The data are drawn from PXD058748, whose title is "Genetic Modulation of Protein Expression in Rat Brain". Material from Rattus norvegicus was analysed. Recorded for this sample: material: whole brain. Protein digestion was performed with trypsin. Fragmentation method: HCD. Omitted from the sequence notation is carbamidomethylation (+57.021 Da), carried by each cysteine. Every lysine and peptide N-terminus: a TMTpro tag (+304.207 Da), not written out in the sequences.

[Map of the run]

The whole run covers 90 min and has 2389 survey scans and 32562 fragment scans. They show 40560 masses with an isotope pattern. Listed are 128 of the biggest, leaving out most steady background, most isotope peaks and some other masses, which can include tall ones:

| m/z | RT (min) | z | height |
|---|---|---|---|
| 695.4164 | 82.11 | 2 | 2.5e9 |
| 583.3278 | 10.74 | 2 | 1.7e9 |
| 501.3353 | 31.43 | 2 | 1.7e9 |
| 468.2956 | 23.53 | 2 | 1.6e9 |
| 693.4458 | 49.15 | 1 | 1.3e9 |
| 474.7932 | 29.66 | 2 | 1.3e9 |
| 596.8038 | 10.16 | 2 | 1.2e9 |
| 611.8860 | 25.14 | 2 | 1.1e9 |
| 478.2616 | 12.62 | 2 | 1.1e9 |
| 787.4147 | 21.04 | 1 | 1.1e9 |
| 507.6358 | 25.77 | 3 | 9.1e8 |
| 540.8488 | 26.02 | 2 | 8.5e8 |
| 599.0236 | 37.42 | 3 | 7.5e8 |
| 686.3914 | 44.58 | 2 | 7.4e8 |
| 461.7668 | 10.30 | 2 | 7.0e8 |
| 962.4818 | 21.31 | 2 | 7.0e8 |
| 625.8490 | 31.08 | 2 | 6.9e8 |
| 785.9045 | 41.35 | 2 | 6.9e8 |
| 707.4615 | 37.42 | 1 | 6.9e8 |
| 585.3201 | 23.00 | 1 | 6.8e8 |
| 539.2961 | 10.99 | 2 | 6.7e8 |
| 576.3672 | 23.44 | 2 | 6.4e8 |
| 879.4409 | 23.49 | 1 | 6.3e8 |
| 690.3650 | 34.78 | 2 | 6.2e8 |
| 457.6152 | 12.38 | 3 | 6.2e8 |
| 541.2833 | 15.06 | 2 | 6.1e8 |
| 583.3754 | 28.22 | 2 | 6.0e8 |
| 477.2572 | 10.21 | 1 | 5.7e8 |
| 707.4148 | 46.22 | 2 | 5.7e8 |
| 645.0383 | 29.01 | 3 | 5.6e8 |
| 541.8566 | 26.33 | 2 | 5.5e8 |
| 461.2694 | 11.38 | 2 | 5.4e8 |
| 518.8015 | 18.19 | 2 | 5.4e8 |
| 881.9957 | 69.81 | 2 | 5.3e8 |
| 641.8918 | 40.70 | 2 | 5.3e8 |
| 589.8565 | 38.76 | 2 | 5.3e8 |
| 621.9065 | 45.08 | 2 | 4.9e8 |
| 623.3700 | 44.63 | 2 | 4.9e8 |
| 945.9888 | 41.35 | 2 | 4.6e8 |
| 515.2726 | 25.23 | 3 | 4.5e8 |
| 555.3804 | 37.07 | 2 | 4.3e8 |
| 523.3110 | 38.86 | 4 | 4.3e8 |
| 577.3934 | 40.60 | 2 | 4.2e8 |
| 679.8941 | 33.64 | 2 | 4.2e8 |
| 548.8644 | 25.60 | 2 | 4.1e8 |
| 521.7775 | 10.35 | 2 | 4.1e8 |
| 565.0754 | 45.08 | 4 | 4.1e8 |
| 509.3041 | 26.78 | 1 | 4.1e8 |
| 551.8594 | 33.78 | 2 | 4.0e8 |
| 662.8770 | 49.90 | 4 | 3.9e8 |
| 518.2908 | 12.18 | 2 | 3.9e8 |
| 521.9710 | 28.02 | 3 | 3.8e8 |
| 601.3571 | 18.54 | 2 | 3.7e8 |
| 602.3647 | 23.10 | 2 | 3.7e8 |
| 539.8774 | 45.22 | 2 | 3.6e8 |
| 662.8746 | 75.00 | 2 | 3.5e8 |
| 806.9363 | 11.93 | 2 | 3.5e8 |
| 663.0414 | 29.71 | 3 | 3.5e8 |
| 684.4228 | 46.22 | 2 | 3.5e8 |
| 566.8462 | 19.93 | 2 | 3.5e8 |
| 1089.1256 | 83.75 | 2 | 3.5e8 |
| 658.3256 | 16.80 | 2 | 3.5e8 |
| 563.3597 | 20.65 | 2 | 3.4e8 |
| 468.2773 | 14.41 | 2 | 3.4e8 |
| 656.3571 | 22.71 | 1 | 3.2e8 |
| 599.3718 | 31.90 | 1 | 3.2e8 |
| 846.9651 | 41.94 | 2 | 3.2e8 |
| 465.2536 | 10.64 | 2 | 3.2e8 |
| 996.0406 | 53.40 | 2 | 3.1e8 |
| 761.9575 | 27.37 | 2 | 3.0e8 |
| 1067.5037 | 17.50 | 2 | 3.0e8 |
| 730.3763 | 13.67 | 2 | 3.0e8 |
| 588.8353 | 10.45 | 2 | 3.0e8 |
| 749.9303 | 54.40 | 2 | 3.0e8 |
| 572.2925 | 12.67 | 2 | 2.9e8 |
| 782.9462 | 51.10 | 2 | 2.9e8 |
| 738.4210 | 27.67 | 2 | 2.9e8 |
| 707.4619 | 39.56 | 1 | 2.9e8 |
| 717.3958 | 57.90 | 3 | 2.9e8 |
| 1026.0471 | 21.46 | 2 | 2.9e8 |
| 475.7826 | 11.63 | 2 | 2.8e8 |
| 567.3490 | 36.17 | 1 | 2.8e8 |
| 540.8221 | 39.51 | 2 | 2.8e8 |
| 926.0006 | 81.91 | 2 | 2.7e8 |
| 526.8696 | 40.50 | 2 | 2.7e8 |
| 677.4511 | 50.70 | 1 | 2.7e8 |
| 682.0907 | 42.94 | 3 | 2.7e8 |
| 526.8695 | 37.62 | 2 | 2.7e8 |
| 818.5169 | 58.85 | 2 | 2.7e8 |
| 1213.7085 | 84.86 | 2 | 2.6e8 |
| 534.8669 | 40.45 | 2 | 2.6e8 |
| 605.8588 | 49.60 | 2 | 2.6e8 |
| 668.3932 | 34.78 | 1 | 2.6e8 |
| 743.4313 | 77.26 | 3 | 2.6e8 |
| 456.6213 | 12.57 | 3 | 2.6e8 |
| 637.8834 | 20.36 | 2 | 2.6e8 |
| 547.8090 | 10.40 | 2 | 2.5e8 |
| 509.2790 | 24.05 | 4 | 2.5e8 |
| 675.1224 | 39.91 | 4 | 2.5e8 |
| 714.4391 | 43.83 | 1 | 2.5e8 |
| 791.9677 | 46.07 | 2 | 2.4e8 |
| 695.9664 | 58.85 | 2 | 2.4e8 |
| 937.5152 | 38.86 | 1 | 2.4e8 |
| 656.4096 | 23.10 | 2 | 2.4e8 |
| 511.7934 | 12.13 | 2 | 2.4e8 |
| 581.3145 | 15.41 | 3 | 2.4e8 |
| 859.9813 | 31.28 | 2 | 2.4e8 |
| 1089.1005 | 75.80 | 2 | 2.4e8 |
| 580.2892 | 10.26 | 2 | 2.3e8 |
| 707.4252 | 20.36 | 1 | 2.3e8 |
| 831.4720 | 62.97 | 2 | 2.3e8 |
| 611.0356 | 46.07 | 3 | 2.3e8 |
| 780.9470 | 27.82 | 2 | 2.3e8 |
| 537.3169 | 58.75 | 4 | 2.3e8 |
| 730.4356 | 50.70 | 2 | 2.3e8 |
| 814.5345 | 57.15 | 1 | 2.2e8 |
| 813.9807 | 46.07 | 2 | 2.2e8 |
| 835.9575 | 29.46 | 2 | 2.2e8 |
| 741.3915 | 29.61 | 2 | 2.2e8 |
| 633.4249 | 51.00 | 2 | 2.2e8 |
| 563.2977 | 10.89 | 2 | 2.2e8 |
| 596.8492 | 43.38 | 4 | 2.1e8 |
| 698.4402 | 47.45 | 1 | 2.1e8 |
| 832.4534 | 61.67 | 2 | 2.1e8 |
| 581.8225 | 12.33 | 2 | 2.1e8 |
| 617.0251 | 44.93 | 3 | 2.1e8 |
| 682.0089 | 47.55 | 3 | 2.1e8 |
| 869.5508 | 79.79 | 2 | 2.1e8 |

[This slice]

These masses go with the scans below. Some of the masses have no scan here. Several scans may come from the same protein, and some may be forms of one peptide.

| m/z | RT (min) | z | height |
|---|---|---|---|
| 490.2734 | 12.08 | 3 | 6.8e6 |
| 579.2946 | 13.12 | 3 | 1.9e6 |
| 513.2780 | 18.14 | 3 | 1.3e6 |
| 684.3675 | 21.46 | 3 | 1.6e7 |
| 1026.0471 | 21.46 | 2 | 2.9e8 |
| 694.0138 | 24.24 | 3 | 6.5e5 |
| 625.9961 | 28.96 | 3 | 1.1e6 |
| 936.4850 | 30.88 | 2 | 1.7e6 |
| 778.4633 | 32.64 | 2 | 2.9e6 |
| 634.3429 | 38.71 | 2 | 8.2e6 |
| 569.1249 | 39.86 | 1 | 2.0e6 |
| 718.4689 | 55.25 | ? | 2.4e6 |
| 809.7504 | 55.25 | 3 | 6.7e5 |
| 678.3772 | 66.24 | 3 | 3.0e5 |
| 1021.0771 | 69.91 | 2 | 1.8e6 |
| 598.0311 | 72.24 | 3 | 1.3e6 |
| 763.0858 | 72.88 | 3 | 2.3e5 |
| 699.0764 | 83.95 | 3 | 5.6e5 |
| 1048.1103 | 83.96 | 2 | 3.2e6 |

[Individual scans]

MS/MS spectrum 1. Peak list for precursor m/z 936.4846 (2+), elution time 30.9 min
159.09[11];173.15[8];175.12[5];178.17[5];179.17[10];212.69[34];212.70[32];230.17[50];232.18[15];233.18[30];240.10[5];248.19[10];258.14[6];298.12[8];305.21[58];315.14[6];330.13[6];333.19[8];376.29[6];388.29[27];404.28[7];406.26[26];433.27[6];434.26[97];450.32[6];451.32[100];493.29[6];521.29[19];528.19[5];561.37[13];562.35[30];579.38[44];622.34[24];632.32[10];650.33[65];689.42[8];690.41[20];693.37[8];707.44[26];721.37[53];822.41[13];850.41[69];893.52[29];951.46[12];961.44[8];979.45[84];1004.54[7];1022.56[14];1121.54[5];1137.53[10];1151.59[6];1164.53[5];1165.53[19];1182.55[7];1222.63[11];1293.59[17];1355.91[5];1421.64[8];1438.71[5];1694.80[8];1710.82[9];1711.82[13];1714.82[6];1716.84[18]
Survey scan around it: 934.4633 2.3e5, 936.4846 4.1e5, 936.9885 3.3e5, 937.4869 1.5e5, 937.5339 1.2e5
Proposed peptide: ESEAEEWQQK
Assignment confidence: 99%
From: Moesin, isoform CRA_a (Msn, A6IQ37)
Peak assignments: 159.09 imm W; 305.21 whole tag; 315.14 int(WQ); 330.13 int(EAE); 406.26 a1; 434.26 b1; 451.32 y1; 493.29 a2; 521.29 b2; 561.37 y2-H2O; 562.35 y2-NH3; 579.38 y2; 622.34 a3; 632.32 b3-H2O; 650.33 b3; 689.42 y3-H2O; 690.41 y3-NH3; 693.37 a4; 707.44 y3; 721.37 b4; 822.41 a5; 850.41 b5; 893.52 y4; 951.46 a6; 961.44 b6-H2O; 979.45 b6; 1004.54 y5-H2O; 1022.56 y5; 1137.53 a7; 1151.59 y6; 1165.53 b7; 1222.63 y7; 1293.59 b8; 1421.64 b9; 1438.71 y9

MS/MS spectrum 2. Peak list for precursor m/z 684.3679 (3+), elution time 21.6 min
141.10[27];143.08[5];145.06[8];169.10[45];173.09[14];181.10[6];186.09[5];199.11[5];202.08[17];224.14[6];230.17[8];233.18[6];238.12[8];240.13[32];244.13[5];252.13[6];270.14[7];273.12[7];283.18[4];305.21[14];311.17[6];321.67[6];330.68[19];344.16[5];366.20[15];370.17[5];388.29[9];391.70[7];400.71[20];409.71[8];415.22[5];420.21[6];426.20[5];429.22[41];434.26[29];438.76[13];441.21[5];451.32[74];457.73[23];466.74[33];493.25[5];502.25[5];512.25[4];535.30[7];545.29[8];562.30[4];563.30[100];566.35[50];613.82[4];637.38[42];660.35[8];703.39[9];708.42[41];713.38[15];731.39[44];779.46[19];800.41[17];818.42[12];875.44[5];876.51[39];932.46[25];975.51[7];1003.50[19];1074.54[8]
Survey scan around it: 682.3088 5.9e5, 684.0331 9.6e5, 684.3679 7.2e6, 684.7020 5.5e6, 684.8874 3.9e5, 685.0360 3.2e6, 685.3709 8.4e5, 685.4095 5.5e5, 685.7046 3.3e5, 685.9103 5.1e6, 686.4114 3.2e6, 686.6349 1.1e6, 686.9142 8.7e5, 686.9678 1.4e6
Proposed peptide: EEPASGGAATPAAADK
Assignment confidence: 99%
From: Myristoylated alanine-rich C-kinase substrate (Marcks, P30009)
Peak assignments: 141.10 int(PA-CO); 143.08 int(AA); 145.06 int(SG); 169.10 int(PA); 173.09 int(AT); 181.10 int(TP-H2O); 186.09 int(GGA); 199.11 int(TP); 202.08 int(SGG); 240.13 int(PAA); 244.13 int(AAT); 252.13 int(ATP-H2O); 270.14 int(ATP); 273.12 int(ASGG); 305.21 whole tag; 311.17 int(PAAA); 370.17 int(PASGG); 426.20 int(PAAAD); 434.26 b1; 438.76 y6 2+; 441.21 int(PASGGA); 451.32 y1; 535.30 a2; 545.29 b2-H2O; 563.30 b2; 566.35 y2; 637.38 y3; 660.35 b3; 703.39 a4; 708.42 y4; 713.38 b4-H2O; 731.39 b4; 779.46 y5; 800.41 b5-H2O; 818.42 b5; 875.44 b6; 876.51 y6; 932.46 b7; 975.51 a8; 1003.50 b8; 1074.54 b9

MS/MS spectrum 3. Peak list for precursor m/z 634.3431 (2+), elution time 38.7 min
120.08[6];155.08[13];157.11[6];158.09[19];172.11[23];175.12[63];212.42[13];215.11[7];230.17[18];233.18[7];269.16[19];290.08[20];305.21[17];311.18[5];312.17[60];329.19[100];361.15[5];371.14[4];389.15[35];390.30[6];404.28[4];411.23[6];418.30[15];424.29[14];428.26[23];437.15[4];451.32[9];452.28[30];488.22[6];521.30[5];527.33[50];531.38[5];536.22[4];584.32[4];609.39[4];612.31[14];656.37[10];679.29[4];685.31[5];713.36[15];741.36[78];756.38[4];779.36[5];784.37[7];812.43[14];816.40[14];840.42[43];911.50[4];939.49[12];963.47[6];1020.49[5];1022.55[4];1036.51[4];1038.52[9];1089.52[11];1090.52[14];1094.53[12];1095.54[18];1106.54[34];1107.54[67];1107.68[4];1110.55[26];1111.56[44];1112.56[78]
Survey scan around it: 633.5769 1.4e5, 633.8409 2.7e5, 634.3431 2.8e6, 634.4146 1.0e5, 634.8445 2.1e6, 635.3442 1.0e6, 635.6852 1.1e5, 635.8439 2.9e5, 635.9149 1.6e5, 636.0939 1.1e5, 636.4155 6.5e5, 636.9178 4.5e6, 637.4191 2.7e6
Proposed peptide: FCEVVPGR
Assignment confidence: 99%
From: Inositol-3-phosphate synthase 1 (Isyna1, Q6AYK3)
Peak assignments: 120.08 imm F; 155.08 int(PG); 157.11 y1-H2O; 158.09 y1-NH3; 175.12 y1; 215.11 y2-NH3; 290.08 int(CE); 305.21 whole tag; 311.18 y3-H2O; 312.17 y3-NH3; 329.19 y3; 371.14 int(CEV-H2O); 389.15 int(CEV); 411.23 y4-NH3; 424.29 a1; 428.26 y4; 452.28 b1; 488.22 int(CEVV); 527.33 y5; 584.32 a2; 612.31 b2; 656.37 y6; 713.36 a3; 741.36 b3; 812.43 a4; 816.40 y7; 840.42 b4; 911.50 a5; 939.49 b5

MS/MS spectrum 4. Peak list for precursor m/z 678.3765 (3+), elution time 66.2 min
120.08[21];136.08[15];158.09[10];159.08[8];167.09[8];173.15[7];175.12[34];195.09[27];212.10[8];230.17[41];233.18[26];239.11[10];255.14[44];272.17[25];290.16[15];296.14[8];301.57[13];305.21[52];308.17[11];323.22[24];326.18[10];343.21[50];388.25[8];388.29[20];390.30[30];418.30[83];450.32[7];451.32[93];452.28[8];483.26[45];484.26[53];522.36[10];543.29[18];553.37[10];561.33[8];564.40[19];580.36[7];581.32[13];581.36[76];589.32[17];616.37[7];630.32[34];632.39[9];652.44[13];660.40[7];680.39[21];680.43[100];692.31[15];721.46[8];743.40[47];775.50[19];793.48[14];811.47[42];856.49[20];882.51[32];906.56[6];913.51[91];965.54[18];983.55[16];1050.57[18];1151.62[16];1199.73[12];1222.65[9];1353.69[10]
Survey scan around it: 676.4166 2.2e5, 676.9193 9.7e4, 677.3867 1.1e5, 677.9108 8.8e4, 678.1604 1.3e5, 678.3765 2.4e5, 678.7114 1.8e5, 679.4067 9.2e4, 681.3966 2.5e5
Proposed peptide: IYVMATHGILSAEAPR
Assignment confidence: 99%
From: Phosphoribosyl pyrophosphate synthase-associated protein 1 (Prpsap1, Q63468)
Peak assignments: 136.08 imm Y; 158.09 y1-NH3; 159.08 int(SA); 167.09 int(HG-CO); 175.12 y1; 195.09 int(HG); 239.11 int(TH); 255.14 y2-NH3; 272.17 y2; 296.14 int(THG); 305.21 whole tag; 308.17 int(HGI); 326.18 y3-NH3; 343.21 y3; 390.30 a1; 418.30 b1; 543.29 y5; 553.37 a2; 581.36 b2; 589.32 b8 2+; 630.32 y6; 652.44 a3; 680.43 b3; 743.40 y7; 811.47 b4; 856.49 y8; 882.51 b5; 913.51 y9; 965.54 b6-H2O; 983.55 b6; 1050.57 y10; 1151.62 y11; 1222.65 y12; 1353.69 y13

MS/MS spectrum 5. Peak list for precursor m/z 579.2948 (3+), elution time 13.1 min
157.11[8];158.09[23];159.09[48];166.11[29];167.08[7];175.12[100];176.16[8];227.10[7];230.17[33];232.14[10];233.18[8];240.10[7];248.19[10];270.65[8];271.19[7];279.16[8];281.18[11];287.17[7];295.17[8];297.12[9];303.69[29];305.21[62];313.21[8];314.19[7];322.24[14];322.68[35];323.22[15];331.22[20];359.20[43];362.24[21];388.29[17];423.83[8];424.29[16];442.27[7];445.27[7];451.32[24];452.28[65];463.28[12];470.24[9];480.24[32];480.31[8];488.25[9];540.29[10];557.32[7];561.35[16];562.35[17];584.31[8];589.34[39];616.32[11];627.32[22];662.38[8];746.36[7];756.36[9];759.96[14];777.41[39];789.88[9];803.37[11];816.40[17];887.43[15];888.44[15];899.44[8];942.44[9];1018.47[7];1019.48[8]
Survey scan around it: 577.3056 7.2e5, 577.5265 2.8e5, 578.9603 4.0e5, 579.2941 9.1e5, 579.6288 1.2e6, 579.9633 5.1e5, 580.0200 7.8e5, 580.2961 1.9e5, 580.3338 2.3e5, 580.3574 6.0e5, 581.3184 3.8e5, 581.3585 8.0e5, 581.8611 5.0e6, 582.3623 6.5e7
Proposed peptide: GTQADWESPERR
Assignment confidence: 99%
From: Voltage-dependent R-type calcium channel subunit alpha-1E (Cacna1e, Q07652)
Peak assignments: 157.11 y1-H2O; 158.09 y1-NH3; 159.09 imm W; 166.11 y2 2+; 175.12 y1; 227.10 int(PE); 270.65 y4-NH3 2+; 279.16 y4 2+; 305.21 whole tag; 313.21 y2-H2O; 314.19 y2-NH3; 322.68 y5 2+; 331.22 y2; 362.24 b1; 445.27 b2-H2O; 463.28 b2; 470.24 int(SPER); 480.24 y7 2+; 540.29 y4-NH3; 557.32 y4; 627.32 y5-NH3; 662.38 b4; 756.36 y6-NH3; 777.41 b5; 942.44 y7-NH3

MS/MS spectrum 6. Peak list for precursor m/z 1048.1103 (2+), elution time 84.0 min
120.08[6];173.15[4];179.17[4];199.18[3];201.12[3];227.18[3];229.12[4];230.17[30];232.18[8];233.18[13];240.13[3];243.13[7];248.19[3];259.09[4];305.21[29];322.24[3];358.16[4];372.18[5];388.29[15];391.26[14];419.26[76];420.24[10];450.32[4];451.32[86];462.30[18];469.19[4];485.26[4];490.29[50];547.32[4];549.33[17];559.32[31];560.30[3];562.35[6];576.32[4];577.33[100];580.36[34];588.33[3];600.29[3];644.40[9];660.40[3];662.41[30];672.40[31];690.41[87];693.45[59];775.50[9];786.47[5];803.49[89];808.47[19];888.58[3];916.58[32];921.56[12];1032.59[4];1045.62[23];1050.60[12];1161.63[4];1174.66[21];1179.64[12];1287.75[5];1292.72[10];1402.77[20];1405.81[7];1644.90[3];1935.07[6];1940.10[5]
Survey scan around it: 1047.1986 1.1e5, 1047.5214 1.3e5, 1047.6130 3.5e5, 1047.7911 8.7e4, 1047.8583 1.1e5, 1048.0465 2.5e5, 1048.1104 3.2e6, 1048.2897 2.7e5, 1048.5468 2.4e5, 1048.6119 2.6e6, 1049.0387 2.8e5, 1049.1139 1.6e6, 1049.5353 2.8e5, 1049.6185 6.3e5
Proposed peptide: NASILLEELDLEK
Assignment confidence: 99%
From: Ankyrin repeat domain-containing protein 17 (Ankrd17, A0A8I6AAR9)
Peak assignments: 199.18 int(IL-CO); 201.12 int(SI); 227.18 int(IL); 229.12 int(LD); 243.13 int(LE); 259.09 int(EE); 305.21 whole tag; 358.16 int(ELD); 372.18 int(LEE); 391.26 a1; 419.26 b1; 451.32 y1; 462.30 a2; 485.26 int(LLEE); 490.29 b2; 549.33 a3; 559.32 b3-H2O; 560.30 b3-NH3; 562.35 y2-H2O; 577.33 b3; 580.36 y2; 662.41 a4; 672.40 b4-H2O; 690.41 b4; 693.45 y3; 775.50 a5; 786.47 b5-NH3; 803.49 b5; 808.47 y4; 888.58 a6; 916.58 b6; 921.56 y5; 1032.59 y6-H2O; 1045.62 b7; 1050.60 y6; 1161.63 y7-H2O; 1174.66 b8; 1179.64 y7; 1287.75 b9; 1292.72 y8; 1402.77 b10; 1405.81 y9; 1644.90 b12

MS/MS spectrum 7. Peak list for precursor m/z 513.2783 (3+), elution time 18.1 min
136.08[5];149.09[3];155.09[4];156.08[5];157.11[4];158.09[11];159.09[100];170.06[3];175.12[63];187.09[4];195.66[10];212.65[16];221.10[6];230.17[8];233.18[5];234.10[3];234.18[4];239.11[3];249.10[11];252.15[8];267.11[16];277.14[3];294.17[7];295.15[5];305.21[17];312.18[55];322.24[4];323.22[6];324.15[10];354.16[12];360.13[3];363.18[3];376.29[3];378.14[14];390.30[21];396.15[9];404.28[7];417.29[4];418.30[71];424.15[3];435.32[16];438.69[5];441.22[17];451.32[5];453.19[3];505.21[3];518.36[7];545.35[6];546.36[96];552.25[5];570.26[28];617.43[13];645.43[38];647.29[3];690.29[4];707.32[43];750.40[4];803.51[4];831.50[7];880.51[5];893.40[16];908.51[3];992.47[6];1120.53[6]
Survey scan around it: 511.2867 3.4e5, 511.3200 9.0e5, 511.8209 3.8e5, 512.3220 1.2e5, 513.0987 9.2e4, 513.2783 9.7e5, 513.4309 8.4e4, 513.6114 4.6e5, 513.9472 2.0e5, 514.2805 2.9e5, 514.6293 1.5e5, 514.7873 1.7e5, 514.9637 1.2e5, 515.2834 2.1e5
Proposed peptide: IQVWHEEHR
Assignment confidence: 99%
From: Moesin, isoform CRA_a (Msn, A6IQ37)
Peak assignments: 157.11 y1-H2O; 158.09 y1-NH3; 159.09 imm W; 175.12 y1; 239.11 int(HE-CO); 249.10 int(HE-H2O); 267.11 int(HE); 294.17 y2-H2O; 295.15 y2-NH3; 305.21 whole tag; 312.18 y2; 324.15 int(WH); 354.16 y5 2+; 378.14 int(HEE-H2O); 390.30 a1; 396.15 int(HEE); 418.30 b1; 438.69 y6-NH3 2+; 441.22 y3; 453.19 int(WHE); 518.36 a2; 546.36 b2; 552.25 y4-H2O; 570.26 y4; 617.43 a3; 645.43 b3; 690.29 y5-NH3; 707.32 y5; 803.51 a4; 831.50 b4; 893.40 y6; 992.47 y7; 1120.53 y8

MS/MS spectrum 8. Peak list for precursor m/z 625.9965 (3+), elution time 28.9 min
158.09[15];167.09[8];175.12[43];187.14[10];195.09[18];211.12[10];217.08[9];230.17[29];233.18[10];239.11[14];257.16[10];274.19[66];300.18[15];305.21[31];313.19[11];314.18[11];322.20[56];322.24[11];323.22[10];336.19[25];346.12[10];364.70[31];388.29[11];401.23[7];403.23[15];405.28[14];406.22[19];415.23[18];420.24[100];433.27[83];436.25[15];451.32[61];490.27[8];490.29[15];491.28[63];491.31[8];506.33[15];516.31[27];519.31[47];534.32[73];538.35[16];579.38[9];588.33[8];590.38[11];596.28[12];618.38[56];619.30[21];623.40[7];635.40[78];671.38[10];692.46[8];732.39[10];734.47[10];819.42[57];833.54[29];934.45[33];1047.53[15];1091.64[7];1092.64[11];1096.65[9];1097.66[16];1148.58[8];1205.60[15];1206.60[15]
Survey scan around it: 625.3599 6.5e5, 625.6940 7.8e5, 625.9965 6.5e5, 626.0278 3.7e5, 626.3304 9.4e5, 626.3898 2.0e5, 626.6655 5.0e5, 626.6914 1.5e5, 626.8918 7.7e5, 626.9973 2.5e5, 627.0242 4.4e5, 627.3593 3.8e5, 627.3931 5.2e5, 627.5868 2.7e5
Proposed peptide: QTHGTIDSLSEEVR
Assignment confidence: 99%
From: A-kinase anchoring protein 9 (Akap9, A0A0G2K548)
Peak assignments: 158.09 y1-NH3; 167.09 int(HG-CO); 175.12 y1; 195.09 int(HG); 211.12 int(TH-CO); 217.08 int(SE); 239.11 int(TH); 257.16 y2-NH3; 274.19 y2; 305.21 whole tag; 336.19 b3 2+; 346.12 int(SEE); 364.70 b4 2+; 403.23 y3; 405.28 a1; 406.22 b5-H2O 2+; 415.23 b5 2+; 433.27 b1; 506.33 a2; 516.31 b2-H2O; 534.32 b2; 619.30 y5; 671.38 b3; 732.39 y6; 819.42 y7; 934.45 y8; 1047.53 y9; 1148.58 y10; 1205.60 y11; 1206.60 y11 isotope

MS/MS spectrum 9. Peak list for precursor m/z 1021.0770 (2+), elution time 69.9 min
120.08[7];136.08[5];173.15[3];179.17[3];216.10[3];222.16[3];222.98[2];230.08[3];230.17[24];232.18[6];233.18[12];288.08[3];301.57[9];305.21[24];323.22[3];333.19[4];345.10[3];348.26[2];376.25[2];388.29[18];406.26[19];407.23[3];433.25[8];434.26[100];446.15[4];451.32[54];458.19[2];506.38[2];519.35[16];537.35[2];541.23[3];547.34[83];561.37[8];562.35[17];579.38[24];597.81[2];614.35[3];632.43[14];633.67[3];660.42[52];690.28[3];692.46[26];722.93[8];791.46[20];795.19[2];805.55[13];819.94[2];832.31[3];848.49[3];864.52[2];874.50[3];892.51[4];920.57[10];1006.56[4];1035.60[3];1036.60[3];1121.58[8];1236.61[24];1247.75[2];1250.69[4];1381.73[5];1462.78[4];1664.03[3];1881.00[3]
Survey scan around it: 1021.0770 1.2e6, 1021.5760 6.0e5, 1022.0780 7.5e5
Proposed peptide: ELIMTNDDILQK
Assignment confidence: 99%
From: Armadillo repeat-containing protein 8 (Armc8, F1M943)
Peak assignments: 216.10 int(TN); 230.08 int(ND); 305.21 whole tag; 345.10 int(NDD); 406.26 a1; 434.26 b1; 446.15 int(TNDD); 451.32 y1; 458.19 int(NDDI); 519.35 a2; 547.34 b2; 561.37 y2-H2O; 562.35 y2-NH3; 579.38 y2; 632.43 a3; 660.42 b3; 692.46 y3; 791.46 b4; 805.55 y4; 864.52 a5; 874.50 b5-H2O; 892.51 b5; 920.57 y5; 1006.56 b6; 1035.60 y6; 1036.60 y6 isotope; 1121.58 b7; 1236.61 b8; 1250.69 y8; 1381.73 y9; 1462.78 b10

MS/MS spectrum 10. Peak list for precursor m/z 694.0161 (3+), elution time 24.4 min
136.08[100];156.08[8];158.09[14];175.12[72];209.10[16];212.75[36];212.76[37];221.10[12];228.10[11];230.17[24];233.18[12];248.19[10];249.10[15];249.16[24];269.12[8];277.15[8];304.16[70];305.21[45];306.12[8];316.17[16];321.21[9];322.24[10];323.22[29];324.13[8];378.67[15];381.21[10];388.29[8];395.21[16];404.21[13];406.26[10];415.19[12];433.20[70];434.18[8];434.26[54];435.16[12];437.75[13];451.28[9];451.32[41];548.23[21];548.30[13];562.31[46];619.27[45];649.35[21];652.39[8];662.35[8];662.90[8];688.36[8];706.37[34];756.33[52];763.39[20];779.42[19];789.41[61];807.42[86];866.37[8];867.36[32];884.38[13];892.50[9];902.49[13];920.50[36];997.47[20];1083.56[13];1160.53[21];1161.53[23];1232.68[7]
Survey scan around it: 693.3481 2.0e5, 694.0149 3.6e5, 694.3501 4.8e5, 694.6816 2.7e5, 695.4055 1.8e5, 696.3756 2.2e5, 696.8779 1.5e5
Proposed peptide: EQSGTIYLQHADEER
Assignment confidence: 99%
From: Nuclear pore glycoprotein p62 (Nup62, P17955)
Peak assignments: 136.08 imm Y; 158.09 y1-NH3; 175.12 y1; 209.10 int(HA); 249.16 int(IY-CO); 277.15 int(IY); 304.16 y2; 305.21 whole tag; 324.13 int(HAD); 378.67 y6 2+; 406.26 a1; 415.19 y3-H2O; 433.20 y3; 434.18 y7-NH3 2+; 434.26 b1; 548.23 y4; 562.31 b2; 619.27 y5; 649.35 b3; 688.36 b4-H2O; 706.37 b4; 756.33 y6; 779.42 a5; 789.41 b5-H2O; 807.42 b5; 866.37 y7-H2O; 867.36 y7-NH3; 884.38 y7; 892.50 a6; 902.49 b6-H2O; 920.50 b6; 997.47 y8; 1083.56 b7; 1160.53 y9; 1161.53 y9 isotope

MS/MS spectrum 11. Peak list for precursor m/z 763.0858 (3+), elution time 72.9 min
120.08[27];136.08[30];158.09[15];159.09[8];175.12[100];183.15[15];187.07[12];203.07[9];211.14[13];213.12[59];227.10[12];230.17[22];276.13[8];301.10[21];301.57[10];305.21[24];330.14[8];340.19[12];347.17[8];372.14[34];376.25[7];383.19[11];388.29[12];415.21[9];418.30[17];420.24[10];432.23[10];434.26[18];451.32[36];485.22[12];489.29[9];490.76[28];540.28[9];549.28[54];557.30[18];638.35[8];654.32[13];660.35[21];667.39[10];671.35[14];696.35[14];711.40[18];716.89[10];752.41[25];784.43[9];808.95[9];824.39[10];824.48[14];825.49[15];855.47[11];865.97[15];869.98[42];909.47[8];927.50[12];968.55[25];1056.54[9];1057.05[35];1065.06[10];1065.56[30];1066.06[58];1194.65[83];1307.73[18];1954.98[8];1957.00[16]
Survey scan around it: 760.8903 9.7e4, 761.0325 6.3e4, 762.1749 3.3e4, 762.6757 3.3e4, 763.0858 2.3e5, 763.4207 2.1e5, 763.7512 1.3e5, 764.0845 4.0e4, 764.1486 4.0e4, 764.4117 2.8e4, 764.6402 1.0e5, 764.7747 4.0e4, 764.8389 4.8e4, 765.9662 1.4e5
Proposed peptide: EDFQRIPELAINPLGDR
Assignment confidence: 99%
From: Calcineurin B homologous protein 1 (Chp1, P61023)
Peak assignments: 120.08 imm F; 158.09 y1-NH3; 175.12 y1; 183.15 int(IP-CO); 211.14 int(IP); 227.10 int(PE); 276.13 int(FQ); 305.21 whole tag; 330.14 y3-NH3; 340.19 int(IPE); 347.17 y3; 383.19 int(PLGD); 432.23 int(FQR); 434.26 b1; 490.76 b5 2+; 540.28 y5-NH3; 549.28 b2; 557.30 y5; 638.35 int(PELAIN); 654.32 y6-NH3; 660.35 b8 2+; 671.35 y6; 696.35 b3; 716.89 b9 2+; 752.41 b10 2+; 784.43 y7; 808.95 b11 2+; 855.47 y8; 865.97 b12 2+; 869.98 y15 2+; 927.50 y16 2+; 968.55 y9; 1194.65 y11; 1307.73 y12

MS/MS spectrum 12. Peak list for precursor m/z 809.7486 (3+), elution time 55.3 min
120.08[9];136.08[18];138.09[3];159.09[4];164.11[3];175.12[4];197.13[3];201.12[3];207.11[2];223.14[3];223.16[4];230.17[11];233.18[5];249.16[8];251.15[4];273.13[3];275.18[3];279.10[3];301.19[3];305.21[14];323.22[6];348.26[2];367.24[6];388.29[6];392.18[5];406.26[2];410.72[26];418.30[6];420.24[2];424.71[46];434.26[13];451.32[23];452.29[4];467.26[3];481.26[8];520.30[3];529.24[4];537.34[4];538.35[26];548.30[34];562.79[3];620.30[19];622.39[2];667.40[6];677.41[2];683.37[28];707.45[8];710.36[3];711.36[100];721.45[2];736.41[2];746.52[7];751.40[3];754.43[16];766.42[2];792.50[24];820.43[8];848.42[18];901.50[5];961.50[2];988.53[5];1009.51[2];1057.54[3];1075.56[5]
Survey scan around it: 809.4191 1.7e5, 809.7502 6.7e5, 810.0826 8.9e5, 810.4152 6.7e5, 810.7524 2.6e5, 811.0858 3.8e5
Proposed peptide: ENYHIYDISSFSESK
Assignment confidence: 99%
From: 1-phosphatidylinositol 4,5-bisphosphate phosphodiesterase delta-4 (Plcd4, Q62711)
Peak assignments: 120.08 imm F; 136.08 imm Y; 201.12 int(IS); 223.16 int(HI-CO); 251.15 int(HI); 279.10 int(YD); 305.21 whole tag; 392.18 int(IYD); 406.26 a1; 424.71 b4 2+; 434.26 b1; 451.32 y1; 481.26 b5 2+; 520.30 a2; 529.24 int(HIYD); 538.35 y2; 548.30 b2; 562.79 b6 2+; 620.30 b7 2+; 667.40 y3; 683.37 a3; 711.36 b3; 736.41 y4-H2O; 754.43 y4; 820.43 a4; 848.42 b4; 901.50 y5; 961.50 b5; 988.53 y6; 1057.54 y7-H2O; 1075.56 y7

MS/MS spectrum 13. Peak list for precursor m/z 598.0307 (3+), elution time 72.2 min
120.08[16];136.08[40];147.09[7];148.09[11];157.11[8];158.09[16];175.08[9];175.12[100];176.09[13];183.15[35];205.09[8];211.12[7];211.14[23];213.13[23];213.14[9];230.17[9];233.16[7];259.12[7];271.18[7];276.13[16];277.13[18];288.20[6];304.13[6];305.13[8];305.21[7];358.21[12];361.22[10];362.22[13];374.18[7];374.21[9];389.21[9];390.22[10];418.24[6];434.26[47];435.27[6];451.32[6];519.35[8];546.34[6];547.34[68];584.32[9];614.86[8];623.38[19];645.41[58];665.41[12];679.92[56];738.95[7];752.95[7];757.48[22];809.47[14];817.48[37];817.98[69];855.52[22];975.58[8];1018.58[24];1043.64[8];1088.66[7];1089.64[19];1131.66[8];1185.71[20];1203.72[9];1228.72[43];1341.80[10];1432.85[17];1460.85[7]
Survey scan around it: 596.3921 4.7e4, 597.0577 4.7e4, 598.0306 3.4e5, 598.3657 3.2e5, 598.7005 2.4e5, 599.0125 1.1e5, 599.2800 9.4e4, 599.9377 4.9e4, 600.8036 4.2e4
Proposed peptide: ELPLYARPIFLR
Assignment confidence: 99%
From: Arachidonate--CoA ligase (Slc27a4, A6JTS4)
Peak assignments: 120.08 imm F; 136.08 imm Y; 157.11 y1-H2O; 158.09 y1-NH3; 175.12 y1; 183.15 int(LP-CO); 211.14 int(LP); 271.18 y2-NH3; 288.20 y2; 305.21 whole tag; 358.21 int(PIF); 374.21 int(PLY); 418.24 y3-NH3; 434.26 b1; 435.27 y3; 519.35 a2; 547.34 b2; 614.86 y10-NH3 2+; 623.38 y10 2+; 645.41 y5; 679.92 y11 2+; 752.95 b10 2+; 757.48 b4; 855.52 y7-NH3; 1018.58 y8-NH3; 1131.66 y9-NH3; 1228.72 y10-NH3; 1341.80 y11-NH3

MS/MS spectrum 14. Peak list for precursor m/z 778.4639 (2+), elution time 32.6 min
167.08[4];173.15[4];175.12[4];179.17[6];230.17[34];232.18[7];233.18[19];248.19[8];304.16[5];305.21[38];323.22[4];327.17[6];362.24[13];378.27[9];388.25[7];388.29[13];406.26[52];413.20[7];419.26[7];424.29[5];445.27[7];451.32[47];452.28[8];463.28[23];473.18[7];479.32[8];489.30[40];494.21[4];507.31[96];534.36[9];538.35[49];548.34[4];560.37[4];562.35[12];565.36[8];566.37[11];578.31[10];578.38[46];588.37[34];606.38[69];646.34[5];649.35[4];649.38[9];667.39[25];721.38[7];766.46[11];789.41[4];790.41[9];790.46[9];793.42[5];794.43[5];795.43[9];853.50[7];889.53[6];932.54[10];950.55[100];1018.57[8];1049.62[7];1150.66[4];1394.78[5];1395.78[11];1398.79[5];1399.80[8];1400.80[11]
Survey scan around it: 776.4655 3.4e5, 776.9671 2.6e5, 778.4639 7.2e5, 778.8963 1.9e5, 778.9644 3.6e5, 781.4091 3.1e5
Proposed peptide: TTVPSVESK
Assignment confidence: 99%
From: THO complex subunit 2 (Thoc2, A0A0G2K8V3)
Peak assignments: 305.21 whole tag; 378.27 a1; 406.26 b1; 413.20 int(PSVE); 451.32 y1; 479.32 a2; 489.30 b2-H2O; 507.31 b2; 538.35 y2; 578.38 a3; 588.37 b3-H2O; 606.38 b3; 649.38 y3-H2O; 667.39 y3; 766.46 y4; 790.46 b5; 853.50 y5; 889.53 b6; 932.54 y6-H2O; 950.55 y6; 1018.57 b7; 1049.62 y7; 1150.66 y8

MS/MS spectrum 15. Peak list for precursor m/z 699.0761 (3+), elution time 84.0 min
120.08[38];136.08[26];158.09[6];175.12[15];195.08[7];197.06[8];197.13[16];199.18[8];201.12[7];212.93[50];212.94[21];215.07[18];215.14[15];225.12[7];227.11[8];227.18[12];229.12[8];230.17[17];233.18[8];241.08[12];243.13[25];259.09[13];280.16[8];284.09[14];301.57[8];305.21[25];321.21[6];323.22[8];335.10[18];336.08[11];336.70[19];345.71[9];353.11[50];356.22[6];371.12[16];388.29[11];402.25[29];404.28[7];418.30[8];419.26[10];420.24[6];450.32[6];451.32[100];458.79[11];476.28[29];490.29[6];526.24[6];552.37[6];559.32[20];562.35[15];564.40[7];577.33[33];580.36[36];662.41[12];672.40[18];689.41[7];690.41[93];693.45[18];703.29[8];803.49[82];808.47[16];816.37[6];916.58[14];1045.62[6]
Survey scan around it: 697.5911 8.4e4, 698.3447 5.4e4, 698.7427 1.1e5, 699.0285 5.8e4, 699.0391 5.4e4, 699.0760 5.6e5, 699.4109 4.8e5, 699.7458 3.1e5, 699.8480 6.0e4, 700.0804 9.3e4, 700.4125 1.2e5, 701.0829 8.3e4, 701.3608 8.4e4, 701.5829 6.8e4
Same neutral mass as scan 6, in a different charge state and at about the same time. Shared peaks include scan 6's b4, b5, b6, b7, y1, y2, y3 and y4.
Proposed peptide: NASILLEELDLEK
Assignment confidence: 99%
From: Ankyrin repeat domain-containing protein 17 (Ankrd17, A0A8I6AAR9)
Peak assignments: 199.18 int(IL-CO); 201.12 int(SI); 215.14 int(LE-CO); 225.12 int(LE-H2O); 227.18 int(IL); 229.12 int(LD); 241.08 int(EE-H2O); 243.13 int(LE); 259.09 int(EE); 305.21 whole tag; 356.22 int(LLE); 419.26 b1; 451.32 y1; 490.29 b2; 559.32 b3-H2O; 562.35 y2-H2O; 577.33 b3; 580.36 y2; 662.41 a4; 672.40 b4-H2O; 690.41 b4; 693.45 y3; 803.49 b5; 808.47 y4; 916.58 b6; 1045.62 b7

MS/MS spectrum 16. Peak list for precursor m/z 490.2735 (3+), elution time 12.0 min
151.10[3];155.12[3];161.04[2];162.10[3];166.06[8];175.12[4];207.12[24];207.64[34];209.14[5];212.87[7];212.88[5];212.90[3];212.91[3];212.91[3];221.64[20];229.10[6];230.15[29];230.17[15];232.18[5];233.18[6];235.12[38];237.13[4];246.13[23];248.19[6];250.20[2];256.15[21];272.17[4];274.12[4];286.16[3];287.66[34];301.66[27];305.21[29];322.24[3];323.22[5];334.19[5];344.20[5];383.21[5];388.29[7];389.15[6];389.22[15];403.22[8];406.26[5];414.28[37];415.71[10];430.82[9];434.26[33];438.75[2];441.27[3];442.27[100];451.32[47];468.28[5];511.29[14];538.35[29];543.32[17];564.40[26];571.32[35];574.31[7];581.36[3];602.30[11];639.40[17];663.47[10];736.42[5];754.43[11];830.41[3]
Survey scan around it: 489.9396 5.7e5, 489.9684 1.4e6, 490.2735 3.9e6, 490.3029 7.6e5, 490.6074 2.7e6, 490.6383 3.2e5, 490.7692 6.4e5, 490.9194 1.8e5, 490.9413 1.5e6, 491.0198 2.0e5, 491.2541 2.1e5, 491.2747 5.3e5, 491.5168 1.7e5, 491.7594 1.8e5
Proposed peptide: HCLDTSK
Assignment confidence: 99%
From: Arachidonate--CoA ligase (Slc27a4, A6JTS4)
Peak assignments: 221.64 b1 2+; 246.13 int(CL-CO); 274.12 int(CL); 301.66 b2 2+; 305.21 whole tag; 389.15 int(CLD); 414.28 a1; 415.71 b4 2+; 434.26 y5 2+; 442.27 b1; 451.32 y1; 538.35 y2; 574.31 a2; 602.30 b2; 639.40 y3; 736.42 y4-H2O; 754.43 y4; 830.41 b4

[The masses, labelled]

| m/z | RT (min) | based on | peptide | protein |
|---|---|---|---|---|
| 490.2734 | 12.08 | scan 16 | HCLDTSK | Slc27a4 |
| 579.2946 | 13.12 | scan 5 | GTQADWESPERR | Cacna1e |
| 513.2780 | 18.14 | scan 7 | IQVWHEEHR | Msn |
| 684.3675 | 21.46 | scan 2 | EEPASGGAATPAAADK | Marcks |
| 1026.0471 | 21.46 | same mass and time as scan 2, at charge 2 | EEPASGGAATPAAADK | Marcks |
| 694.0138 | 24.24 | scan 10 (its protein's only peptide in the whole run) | EQSGTIYLQHADEER | Nup62 (rests on one peptide) |
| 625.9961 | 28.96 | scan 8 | QTHGTIDSLSEEVR | Akap9 |
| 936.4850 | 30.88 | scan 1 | ESEAEEWQQK | Msn |
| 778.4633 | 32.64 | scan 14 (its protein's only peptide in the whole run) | TTVPSVESK | Thoc2 (rests on one peptide) |
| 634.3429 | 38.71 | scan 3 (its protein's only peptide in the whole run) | FCEVVPGR | Isyna1 (rests on one peptide) |
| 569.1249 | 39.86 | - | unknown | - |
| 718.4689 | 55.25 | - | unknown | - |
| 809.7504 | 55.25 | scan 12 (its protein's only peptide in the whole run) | ENYHIYDISSFSESK | Plcd4 (rests on one peptide) |
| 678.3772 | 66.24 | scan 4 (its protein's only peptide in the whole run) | IYVMATHGILSAEAPR | Prpsap1 (rests on one peptide) |
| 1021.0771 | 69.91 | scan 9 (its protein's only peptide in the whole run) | ELIMTNDDILQK | Armc8 (rests on one peptide) |
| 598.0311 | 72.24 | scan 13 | ELPLYARPIFLR | Slc27a4 |
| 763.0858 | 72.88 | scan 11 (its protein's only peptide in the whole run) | EDFQRIPELAINPLGDR | Chp1 (rests on one peptide) |
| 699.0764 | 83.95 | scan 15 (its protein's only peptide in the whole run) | NASILLEELDLEK | Ankrd17 (rests on one peptide) |
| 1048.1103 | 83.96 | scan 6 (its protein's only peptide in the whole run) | NASILLEELDLEK | Ankrd17 (rests on one peptide) |

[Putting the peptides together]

- Scans 1 and 7: 2 peptides of Moesin, isoform CRA_a (Msn, A6IQ37). These scans cover residues 172-180 and 439-448 of its 577 residues.
- Scans 13 and 16: 2 peptides of Arachidonate--CoA ligase (Slc27a4, A6JTS4). These scans cover residues 167-173 and 572-583 of its 643 residues.